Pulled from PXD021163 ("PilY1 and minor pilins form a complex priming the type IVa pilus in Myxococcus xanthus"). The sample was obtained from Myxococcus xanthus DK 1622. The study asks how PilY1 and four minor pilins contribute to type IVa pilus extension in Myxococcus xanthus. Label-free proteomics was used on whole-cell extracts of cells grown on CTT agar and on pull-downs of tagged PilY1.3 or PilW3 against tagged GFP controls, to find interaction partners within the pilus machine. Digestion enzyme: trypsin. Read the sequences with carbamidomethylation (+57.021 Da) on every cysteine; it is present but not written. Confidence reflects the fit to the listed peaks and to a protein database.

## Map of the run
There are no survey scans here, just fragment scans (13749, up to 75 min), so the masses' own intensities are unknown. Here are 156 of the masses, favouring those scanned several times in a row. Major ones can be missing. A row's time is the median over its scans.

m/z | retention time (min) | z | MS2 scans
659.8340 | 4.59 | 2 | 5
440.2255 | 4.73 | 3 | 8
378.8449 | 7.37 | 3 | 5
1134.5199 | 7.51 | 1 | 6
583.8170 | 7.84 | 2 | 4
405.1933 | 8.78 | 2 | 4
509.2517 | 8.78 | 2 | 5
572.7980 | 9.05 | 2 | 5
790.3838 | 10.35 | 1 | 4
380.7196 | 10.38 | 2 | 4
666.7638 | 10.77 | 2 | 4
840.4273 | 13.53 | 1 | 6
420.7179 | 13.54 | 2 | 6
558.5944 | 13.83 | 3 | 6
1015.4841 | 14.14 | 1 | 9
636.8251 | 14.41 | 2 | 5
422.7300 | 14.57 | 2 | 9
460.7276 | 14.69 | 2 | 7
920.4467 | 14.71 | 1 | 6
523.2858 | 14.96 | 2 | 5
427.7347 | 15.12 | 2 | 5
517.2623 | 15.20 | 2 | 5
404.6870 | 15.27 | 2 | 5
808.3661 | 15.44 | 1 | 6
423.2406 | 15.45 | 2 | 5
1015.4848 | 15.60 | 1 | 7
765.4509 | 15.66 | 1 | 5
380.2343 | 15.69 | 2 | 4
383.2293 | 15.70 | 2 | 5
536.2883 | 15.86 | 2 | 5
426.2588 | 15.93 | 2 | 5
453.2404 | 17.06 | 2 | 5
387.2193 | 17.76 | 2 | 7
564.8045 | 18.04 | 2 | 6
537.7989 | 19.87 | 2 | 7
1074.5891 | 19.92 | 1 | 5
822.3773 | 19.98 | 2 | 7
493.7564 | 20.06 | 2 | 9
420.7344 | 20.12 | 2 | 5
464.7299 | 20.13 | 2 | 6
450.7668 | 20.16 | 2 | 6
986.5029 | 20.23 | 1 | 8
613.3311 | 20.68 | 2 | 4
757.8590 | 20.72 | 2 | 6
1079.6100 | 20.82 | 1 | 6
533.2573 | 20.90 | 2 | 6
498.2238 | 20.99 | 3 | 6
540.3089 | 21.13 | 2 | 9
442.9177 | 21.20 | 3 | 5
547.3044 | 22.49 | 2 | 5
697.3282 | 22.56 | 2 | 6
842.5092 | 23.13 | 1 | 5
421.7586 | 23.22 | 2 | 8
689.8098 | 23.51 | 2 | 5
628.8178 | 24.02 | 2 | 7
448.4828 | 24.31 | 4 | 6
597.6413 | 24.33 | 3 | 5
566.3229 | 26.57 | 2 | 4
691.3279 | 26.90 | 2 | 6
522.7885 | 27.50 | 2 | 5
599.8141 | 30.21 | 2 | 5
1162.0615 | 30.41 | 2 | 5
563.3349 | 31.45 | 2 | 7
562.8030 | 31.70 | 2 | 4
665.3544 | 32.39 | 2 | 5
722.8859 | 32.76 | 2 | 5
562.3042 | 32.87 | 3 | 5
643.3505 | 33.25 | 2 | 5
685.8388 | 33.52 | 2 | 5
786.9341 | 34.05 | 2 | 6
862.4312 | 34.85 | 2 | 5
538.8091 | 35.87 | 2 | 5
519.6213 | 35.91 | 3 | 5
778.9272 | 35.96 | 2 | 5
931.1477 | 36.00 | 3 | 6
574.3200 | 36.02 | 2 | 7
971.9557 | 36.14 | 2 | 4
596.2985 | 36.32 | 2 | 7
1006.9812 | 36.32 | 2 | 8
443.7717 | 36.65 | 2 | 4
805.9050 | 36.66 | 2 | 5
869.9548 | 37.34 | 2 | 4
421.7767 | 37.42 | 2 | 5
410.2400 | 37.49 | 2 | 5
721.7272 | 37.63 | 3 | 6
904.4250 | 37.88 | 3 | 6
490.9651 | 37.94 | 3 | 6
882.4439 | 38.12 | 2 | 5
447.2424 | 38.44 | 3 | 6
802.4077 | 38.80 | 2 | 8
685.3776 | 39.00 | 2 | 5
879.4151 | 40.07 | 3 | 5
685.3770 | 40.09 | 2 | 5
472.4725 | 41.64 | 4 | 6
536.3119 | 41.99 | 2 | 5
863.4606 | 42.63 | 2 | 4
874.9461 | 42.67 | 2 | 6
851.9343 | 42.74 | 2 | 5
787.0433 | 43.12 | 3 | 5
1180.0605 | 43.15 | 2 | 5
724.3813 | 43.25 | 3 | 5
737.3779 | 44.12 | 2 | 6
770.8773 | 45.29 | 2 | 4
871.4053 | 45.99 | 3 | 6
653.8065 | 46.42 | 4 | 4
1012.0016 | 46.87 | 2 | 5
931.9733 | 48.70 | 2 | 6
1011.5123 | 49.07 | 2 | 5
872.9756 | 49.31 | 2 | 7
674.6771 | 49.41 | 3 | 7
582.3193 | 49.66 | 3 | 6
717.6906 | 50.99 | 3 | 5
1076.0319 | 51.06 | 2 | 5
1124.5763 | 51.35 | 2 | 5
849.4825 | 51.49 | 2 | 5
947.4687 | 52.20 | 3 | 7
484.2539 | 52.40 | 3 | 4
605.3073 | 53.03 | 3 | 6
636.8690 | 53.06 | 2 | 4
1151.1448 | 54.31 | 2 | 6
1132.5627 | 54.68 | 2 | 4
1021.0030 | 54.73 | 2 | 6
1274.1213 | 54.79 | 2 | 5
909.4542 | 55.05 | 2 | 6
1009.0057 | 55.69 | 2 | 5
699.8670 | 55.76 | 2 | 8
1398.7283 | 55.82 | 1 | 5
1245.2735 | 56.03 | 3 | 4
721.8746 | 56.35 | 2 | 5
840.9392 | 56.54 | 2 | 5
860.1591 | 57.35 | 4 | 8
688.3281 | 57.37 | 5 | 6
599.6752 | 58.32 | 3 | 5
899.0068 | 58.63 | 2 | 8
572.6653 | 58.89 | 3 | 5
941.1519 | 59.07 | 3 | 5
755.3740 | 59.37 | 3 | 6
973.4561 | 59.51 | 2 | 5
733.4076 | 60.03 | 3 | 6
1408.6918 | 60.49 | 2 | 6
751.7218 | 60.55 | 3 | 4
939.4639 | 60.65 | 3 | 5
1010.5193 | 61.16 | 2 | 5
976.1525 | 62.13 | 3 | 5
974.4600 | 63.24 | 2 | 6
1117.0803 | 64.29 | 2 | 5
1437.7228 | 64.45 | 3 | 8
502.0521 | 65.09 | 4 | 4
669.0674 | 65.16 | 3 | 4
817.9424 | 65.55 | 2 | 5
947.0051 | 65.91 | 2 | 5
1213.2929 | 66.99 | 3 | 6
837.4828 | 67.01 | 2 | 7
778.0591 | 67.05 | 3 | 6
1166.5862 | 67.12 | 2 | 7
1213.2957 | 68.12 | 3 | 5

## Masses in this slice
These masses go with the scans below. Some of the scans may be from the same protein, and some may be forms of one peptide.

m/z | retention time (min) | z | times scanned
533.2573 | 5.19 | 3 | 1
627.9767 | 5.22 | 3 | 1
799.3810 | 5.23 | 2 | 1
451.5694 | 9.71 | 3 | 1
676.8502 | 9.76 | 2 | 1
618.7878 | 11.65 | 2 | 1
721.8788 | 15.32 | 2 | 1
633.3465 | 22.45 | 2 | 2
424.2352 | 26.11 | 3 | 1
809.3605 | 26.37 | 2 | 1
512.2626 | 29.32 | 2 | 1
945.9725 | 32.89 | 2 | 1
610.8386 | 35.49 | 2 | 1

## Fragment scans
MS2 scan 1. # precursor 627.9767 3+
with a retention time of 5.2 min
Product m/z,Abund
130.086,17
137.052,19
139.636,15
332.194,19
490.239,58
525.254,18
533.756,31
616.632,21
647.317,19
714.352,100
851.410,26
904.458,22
What each peak is: 332.194 = y3+; 714.352 = b7+; 851.410 = b8+; 490.239 = b9++; 533.756 = b10++; 647.317 = b12++; 130.086 = y1-NH3+
Top hit: QRADTAAHQSVQQEANK
Posterior probability: 90%

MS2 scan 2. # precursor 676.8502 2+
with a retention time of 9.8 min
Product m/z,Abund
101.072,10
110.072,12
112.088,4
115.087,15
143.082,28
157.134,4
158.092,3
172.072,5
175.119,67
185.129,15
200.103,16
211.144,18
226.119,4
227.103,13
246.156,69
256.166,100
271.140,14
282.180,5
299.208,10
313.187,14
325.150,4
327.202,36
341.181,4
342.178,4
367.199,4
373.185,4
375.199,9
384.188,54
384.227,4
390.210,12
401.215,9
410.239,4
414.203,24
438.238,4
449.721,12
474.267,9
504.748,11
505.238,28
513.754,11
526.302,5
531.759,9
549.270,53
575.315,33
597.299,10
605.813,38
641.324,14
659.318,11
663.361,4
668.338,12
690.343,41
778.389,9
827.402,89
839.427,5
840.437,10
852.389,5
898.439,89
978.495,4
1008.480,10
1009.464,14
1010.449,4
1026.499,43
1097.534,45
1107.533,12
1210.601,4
What each peak is: 175.119 = y1+; 246.156 = y2+; 375.199 = y3+; 474.267 = y4+; 575.315 = y5+; 690.343 = y6+; 827.402 = y7+; 414.203 = y7++; 898.439 = y8+; 449.721 = y8++; 1026.499 = y9+; 513.754 = y9++; 1097.534 = y10+; 549.270 = y10++; 605.813 = y11++; 641.324 = y12++; 143.082 = b2+; 256.166 = b3+; 327.202 = b4+; 526.302 = b6+; 663.361 = b7+; 778.389 = b8+; 978.495 = b10+; 1107.533 = b11+; 158.092 = y1-NH3+; 1008.480 = y9-H2O+; 1009.464 = y9-NH3+; 504.748 = y9-H2O++; 505.238 = y9-NH3++; 597.299 = y11-NH3++; 438.238 = b5-NH3+; 115.087 = a2+; 299.208 = a4+; 668.338 = precursor-NH3++; 157.134 = int(AL-CO); 185.129 = int(AL); 200.103 = int(AQ); 271.140 = int(AQA); 313.187 = int(LAQ); 384.227 = int(ALAQ); 101.072 = imm(Q); 110.072 = imm(H); 112.088 = imm(R-NH3)
Top hit: AALAQAHDTVEAR
Posterior probability: 99%

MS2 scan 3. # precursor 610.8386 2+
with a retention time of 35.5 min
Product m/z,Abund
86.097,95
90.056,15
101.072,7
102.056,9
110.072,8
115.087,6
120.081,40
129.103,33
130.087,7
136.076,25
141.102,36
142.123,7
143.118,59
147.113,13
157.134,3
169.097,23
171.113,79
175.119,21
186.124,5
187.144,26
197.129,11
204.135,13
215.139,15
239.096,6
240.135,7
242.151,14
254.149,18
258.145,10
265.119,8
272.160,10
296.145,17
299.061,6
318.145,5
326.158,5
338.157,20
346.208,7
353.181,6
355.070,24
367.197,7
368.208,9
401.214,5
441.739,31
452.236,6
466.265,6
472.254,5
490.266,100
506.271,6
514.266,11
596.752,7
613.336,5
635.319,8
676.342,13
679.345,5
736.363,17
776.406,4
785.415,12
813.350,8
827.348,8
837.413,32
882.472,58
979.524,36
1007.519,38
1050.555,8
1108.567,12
What each peak is: 147.113 = y1+; 204.135 = y2+; 367.197 = y3+; 514.266 = y4+; 785.415 = y7+; 882.472 = y8+; 441.739 = y8++; 979.524 = y9+; 490.266 = y9++; 1050.555 = y10+; 171.113 = b2+; 242.151 = b3+; 129.103 = y1-H2O+; 130.087 = y1-NH3+; 186.124 = y2-H2O+; 143.118 = a2+; 141.102 = int(AP-CO); 169.097 = int(AP); 187.144 = int(TI-CO); 197.129 = int(TI-H2O); 215.139 = int(TI); 254.149 = int(GTI-H2O); 272.160 = int(GTI); 353.181 = int(PPGT); 466.265 = int(PPGTI); 613.336 = int(PPGTIF); 679.345 = int(PGTIFY); 86.097 = imm(L/I); 120.081 = imm(F); 136.076 = imm(Y)
Top hit: AVAPPGTIFYGK
Posterior probability: 99%

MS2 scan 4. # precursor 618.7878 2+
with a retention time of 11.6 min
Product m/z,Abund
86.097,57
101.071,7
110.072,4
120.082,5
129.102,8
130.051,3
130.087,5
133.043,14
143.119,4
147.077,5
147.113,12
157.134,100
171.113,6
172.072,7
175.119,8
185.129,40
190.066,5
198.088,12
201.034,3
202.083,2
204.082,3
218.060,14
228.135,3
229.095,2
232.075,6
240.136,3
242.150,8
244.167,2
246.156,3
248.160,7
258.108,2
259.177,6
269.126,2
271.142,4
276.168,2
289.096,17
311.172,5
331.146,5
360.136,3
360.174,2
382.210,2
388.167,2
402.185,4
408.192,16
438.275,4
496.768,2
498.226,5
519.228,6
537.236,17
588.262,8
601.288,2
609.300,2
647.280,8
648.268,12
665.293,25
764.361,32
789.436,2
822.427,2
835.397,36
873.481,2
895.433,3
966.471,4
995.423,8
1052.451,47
What each peak is: 147.113 = y1+; 248.160 = y2+; 408.192 = y3+; 537.236 = y4+; 665.293 = y5+; 764.361 = y6+; 835.397 = y7+; 995.423 = y8+; 1052.451 = y9+; 185.129 = b2+; 242.150 = b3+; 402.185 = b4+; 129.102 = y1-H2O+; 130.087 = y1-NH3+; 519.228 = y4-H2O+; 647.280 = y5-H2O+; 648.268 = y5-NH3+; 157.134 = a2+; 143.119 = int(LG-CO); 171.113 = int(LG); 190.066 = int(GC-CO); 204.082 = int(CA-CO); 218.060 = int(GC); 228.135 = int(VQ); 232.075 = int(CA); 258.108 = int(QE); 289.096 = int(GCA); 331.146 = int(LGC); 388.167 = int(GCAV); 86.097 = imm(L/I); 101.071 = imm(Q); 133.043 = imm(C(cam))
Top hit: ALGCAVQECTK
Posterior probability: 99%

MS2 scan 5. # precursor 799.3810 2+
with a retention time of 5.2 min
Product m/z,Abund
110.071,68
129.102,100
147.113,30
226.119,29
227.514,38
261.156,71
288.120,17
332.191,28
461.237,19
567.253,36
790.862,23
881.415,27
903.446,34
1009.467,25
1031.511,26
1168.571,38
What each peak is: 147.113 = y1+; 261.156 = y2+; 332.191 = y3+; 461.237 = y4+; 903.446 = y8+; 1031.511 = y9+; 1168.571 = y10+; 288.120 = b3+; 567.253 = b6+; 881.415 = b9+; 1009.467 = b10+; 129.102 = y1-H2O+; 790.862 = precursor-NH3++; 110.071 = imm(H)
Top hit: ADTAAHQSVQQEANK
Posterior probability: 99%

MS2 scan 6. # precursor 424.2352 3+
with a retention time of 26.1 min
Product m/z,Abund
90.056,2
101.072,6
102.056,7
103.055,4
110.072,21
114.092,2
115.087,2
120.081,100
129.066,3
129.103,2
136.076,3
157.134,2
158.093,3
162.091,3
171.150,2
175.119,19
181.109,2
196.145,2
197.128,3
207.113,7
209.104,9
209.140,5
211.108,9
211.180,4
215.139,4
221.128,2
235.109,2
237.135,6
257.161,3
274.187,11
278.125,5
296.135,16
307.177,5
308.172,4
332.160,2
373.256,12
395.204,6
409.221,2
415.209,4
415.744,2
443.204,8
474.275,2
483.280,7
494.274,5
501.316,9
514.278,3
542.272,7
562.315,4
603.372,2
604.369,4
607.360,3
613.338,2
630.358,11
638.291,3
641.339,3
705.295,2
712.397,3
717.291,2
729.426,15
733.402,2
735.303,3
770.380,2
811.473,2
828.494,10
What each peak is: 175.119 = y1+; 274.187 = y2+; 373.256 = y3+; 501.316 = y4+; 630.358 = y5+; 729.426 = y6+; 828.494 = y7+; 483.280 = y8++; 562.315 = y10++; 235.109 = b2+; 443.204 = b4+; 542.272 = b5+; 641.339 = b6+; 770.380 = b7+; 158.093 = y1-NH3+; 257.161 = y2-NH3+; 712.397 = y6-NH3+; 811.473 = y7-NH3+; 474.275 = y8-H2O++; 207.113 = a2+; 415.209 = a4+; 514.278 = a5+; 181.109 = int(AH-CO); 209.104 = int(AH); 209.140 = int(HV-CO); 237.135 = int(HV); 278.125 = int(SAH-H2O); 296.135 = int(SAH); 308.172 = int(AHV); 395.204 = int(SAHV); 101.072 = imm(Q); 102.056 = imm(E); 110.072 = imm(H); 120.081 = imm(F)
Top hit: FSAHVVEQVVR
Posterior probability: 99%

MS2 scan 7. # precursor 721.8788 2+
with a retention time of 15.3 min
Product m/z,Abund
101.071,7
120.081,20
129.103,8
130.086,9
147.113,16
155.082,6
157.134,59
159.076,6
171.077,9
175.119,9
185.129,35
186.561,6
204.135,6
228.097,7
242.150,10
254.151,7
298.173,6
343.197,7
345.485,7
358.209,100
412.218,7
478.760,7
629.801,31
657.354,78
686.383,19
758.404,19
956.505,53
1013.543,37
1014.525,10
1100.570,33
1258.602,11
What each peak is: 147.113 = y1+; 204.135 = y2+; 358.209 = y4+; 657.354 = y7+; 758.404 = y8+; 956.505 = y10+; 478.760 = y10++; 1013.543 = y11+; 1100.570 = y12+; 1258.602 = y14+; 185.129 = b2+; 242.150 = b3+; 343.197 = b4+; 129.103 = y1-H2O+; 130.086 = y1-NH3+; 412.218 = b5-H2O+; 157.134 = a2+; 155.082 = int(GP); 159.076 = int(GT)
Top hit: ALGTSGPTTPTTPGGK
Posterior probability: 99%

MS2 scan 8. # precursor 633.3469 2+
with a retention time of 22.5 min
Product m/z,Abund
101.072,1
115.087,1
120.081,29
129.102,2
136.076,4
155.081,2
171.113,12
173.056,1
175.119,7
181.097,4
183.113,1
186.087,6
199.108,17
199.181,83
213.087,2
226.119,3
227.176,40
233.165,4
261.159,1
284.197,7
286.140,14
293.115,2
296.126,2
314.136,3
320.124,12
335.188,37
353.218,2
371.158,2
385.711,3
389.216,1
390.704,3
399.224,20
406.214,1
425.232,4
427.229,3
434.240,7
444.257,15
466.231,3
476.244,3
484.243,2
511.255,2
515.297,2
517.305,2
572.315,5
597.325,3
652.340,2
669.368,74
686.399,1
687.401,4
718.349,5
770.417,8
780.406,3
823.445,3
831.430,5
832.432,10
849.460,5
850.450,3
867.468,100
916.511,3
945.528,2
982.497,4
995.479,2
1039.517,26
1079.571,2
What each peak is: 175.119 = y1+; 444.257 = y4+; 515.297 = y5+; 572.315 = y6+; 669.368 = y7+; 335.188 = y7++; 770.417 = y8+; 385.711 = y8++; 867.468 = y9+; 434.240 = y9++; 982.497 = y10+; 1039.517 = y11+; 227.176 = b2+; 284.197 = b3+; 399.224 = b4+; 597.325 = b6+; 427.229 = y4-NH3+; 652.340 = y7-NH3+; 849.460 = y9-H2O+; 850.450 = y9-NH3+; 425.232 = y9-H2O++; 511.255 = y11-H2O++; 199.181 = a2+; 155.081 = int(PG); 171.113 = int(LG); 173.056 = int(GD); 181.097 = int(PT-H2O); 199.108 = int(PT); 213.087 = int(DP); 226.119 = int(PGA); 286.140 = int(LGD); 296.126 = int(DPT-H2O); 314.136 = int(DPT); 371.158 = int(GDPT)
Top hit: LLGDPTPGAPATR
Posterior probability: 99%

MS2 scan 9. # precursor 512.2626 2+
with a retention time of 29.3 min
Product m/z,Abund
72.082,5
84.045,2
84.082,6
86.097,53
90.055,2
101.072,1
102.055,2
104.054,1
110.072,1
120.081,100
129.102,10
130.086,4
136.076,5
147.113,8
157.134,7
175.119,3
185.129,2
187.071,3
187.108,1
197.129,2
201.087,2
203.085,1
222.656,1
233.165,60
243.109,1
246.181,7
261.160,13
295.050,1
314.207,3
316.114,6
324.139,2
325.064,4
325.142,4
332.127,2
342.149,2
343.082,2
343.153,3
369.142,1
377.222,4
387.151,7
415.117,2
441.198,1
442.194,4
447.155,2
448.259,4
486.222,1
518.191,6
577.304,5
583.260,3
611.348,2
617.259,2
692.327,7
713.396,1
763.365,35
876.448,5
What each peak is: 147.113 = y1+; 246.181 = y2+; 377.222 = y3+; 448.259 = y4+; 577.304 = y5+; 692.327 = y6+; 763.365 = y7+; 876.448 = y8+; 261.160 = b2+; 129.102 = y1-H2O+; 130.086 = y1-NH3+; 233.165 = a2+; 157.134 = int(LA-CO); 185.129 = int(LA); 187.071 = int(AD); 201.087 = int(EA); 203.085 = int(AM); 316.114 = int(ADE); 332.127 = int(EAM); 387.151 = int(ADEA); 447.155 = int(DEAM); 72.082 = imm(V); 84.045 = imm(E-H2O); 84.082 = imm(K-NH3); 86.097 = imm(L/I); 102.055 = imm(E); 104.054 = imm(M); 120.081 = imm(F)
Top hit: FLADEAMVK
Posterior probability: 99%

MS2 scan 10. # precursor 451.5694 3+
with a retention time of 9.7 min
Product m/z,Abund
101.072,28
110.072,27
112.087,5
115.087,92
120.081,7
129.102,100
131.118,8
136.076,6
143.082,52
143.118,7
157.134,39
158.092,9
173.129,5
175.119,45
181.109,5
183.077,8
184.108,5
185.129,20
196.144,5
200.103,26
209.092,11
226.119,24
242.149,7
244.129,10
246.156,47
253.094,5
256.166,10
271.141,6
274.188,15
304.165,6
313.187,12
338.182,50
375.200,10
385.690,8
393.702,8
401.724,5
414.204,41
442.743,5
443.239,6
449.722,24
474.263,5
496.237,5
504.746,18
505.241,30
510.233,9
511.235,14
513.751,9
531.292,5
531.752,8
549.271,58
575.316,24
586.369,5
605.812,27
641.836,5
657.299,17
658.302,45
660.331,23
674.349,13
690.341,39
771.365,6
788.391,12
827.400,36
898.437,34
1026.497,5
Same neutral mass as scan 2, in a different charge state and at about the same time. Shared peaks include scan 2's y7+, y7++, y8+, y8++, y9+, y9++, y10++ and y11++.
What each peak is: 175.119 = y1+; 246.156 = y2+; 375.200 = y3+; 474.263 = y4+; 575.316 = y5+; 690.341 = y6+; 827.400 = y7+; 414.204 = y7++; 898.437 = y8+; 449.722 = y8++; 1026.497 = y9+; 513.751 = y9++; 549.271 = y10++; 605.812 = y11++; 143.082 = b2+; 256.166 = b3+; 158.092 = y1-NH3+; 504.746 = y9-H2O++; 505.241 = y9-NH3++; 115.087 = a2+; 157.134 = int(AL-CO); 185.129 = int(AL); 200.103 = int(AQ); 253.094 = int(HD); 271.141 = int(AQA); 313.187 = int(LAQ); 101.072 = imm(Q); 110.072 = imm(H); 112.087 = imm(R-NH3)
Top hit: AALAQAHDTVEAR
Posterior probability: 99%

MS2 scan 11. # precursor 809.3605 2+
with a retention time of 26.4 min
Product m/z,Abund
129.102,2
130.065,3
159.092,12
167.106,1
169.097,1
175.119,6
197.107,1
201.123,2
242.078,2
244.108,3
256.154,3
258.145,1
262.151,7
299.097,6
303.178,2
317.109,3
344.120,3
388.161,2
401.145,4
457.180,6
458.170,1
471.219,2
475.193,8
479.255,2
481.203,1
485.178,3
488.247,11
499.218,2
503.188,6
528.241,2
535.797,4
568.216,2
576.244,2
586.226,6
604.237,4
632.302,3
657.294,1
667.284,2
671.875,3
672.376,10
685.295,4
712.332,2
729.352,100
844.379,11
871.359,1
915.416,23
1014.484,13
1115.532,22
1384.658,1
What each peak is: 175.119 = y1+; 262.151 = y2+; 488.247 = y4+; 632.302 = y6+; 729.352 = y7+; 844.379 = y8+; 915.416 = y9+; 1014.484 = y10+; 1115.532 = y11+; 317.109 = b4+; 503.188 = b5+; 604.237 = b6+; 471.219 = y4-NH3+; 712.332 = y7-NH3+; 242.078 = b3-H2O+; 299.097 = b4-H2O+; 485.178 = b5-H2O+; 586.226 = b6-H2O+; 685.295 = b7-H2O+; 871.359 = b9-H2O+; 475.193 = a5+; 576.244 = a6+; 201.123 = int(TV); 244.108 = int(GW); 388.161 = int(GSGW); 159.092 = imm(W)
Top hit: DGSGWTVADPGSPESR
Posterior probability: 99%

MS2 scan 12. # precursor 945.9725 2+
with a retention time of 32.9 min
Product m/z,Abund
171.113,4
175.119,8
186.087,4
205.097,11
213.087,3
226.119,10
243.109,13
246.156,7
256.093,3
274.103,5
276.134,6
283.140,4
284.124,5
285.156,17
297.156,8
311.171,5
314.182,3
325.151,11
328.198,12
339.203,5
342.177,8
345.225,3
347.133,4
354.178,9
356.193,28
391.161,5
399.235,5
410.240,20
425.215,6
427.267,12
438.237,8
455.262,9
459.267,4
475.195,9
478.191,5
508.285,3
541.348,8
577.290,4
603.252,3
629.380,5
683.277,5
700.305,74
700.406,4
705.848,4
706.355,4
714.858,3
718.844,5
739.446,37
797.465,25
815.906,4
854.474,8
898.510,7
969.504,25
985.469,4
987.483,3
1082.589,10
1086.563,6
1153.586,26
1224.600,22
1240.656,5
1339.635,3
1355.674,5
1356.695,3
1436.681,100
What each peak is: 175.119 = y1+; 246.156 = y2+; 508.285 = y4+; 985.469 = y8+; 577.290 = y10++; 1224.600 = y11+; 1339.635 = y12+; 1436.681 = y13+; 718.844 = y13++; 171.113 = b2+; 285.156 = b3+; 356.193 = b4+; 455.262 = b5+; 438.237 = b5-NH3+; 328.198 = a4+; 427.267 = a5+; 226.119 = int(PAG); 243.109 = int(GNA); 284.124 = int(PDA); 297.156 = int(APAG); 342.177 = int(GNAV); 478.191 = int(GYQE)
Top hit: LGNAVPDAPAGYQEVYAR
Posterior probability: 98%

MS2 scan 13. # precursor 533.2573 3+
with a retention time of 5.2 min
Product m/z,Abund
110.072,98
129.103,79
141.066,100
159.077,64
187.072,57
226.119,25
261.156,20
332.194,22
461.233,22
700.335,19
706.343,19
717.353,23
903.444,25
Same neutral mass as scan 5, in a different charge state and at about the same time. Shared peaks include scan 5's y2+, y3+, y4+ and y8+.
What each peak is: 261.156 = y2+; 332.194 = y3+; 461.233 = y4+; 717.353 = y6+; 903.444 = y8+; 706.343 = y13++; 187.072 = b2+; 129.103 = y1-H2O+; 700.335 = y6-NH3+; 159.077 = a2+; 110.072 = imm(H)
Top hit: ADTAAHQSVQQEANK
Posterior probability: 90%

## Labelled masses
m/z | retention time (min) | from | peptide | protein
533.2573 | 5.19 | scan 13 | ADTAAHQSVQQEANK | Uncharacterized protein (Q1D570)
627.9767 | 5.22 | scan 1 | QRADTAAHQSVQQEANK | Uncharacterized protein (Q1D570)
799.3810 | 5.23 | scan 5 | ADTAAHQSVQQEANK | Uncharacterized protein (Q1D570)
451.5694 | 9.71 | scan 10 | AALAQAHDTVEAR | DUF4340 domain-containing protein (Q1DF57)
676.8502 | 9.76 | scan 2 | AALAQAHDTVEAR | DUF4340 domain-containing protein (Q1DF57)
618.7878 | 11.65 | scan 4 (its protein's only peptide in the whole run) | ALGCAVQECTK | Lipoprotein (Q1CWK2) (rests on one peptide)
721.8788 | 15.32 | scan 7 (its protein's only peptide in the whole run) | ALGTSGPTTPTTPGGK | N-acetylmuramoyl-L-alanine amidase (Q1DDM5) (rests on one peptide)
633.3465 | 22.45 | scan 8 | LLGDPTPGAPATR | Phospholipase/carboxylesterase family protein (Q1D1S0)
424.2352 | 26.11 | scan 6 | FSAHVVEQVVR | DUF4340 domain-containing protein (Q1DF57)
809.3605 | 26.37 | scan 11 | DGSGWTVADPGSPESR | DUF4340 domain-containing protein (Q1DF57)
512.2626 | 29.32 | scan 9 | FLADEAMVK | DUF4340 domain-containing protein (Q1DF57)
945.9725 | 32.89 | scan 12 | LGNAVPDAPAGYQEVYAR | DUF4340 domain-containing protein (Q1DF57)
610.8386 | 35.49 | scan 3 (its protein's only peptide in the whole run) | AVAPPGTIFYGK | non-specific serine/threonine protein kinase (Q1D2X0) (rests on one peptide)

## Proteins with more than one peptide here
- Scans 1, 5 and 13: 2 peptides of Uncharacterized protein (MXAN_4024, Q1D570). These scans cover residues 121-137 of its 328 residues.
- Scans 2, 6, 9, 10, 11 and 12: 5 peptides of DUF4340 domain-containing protein (MXAN_0446, Q1DF57). These scans cover residues 65-89, 227-237, 258-270 and 420-437 of its 465 residues.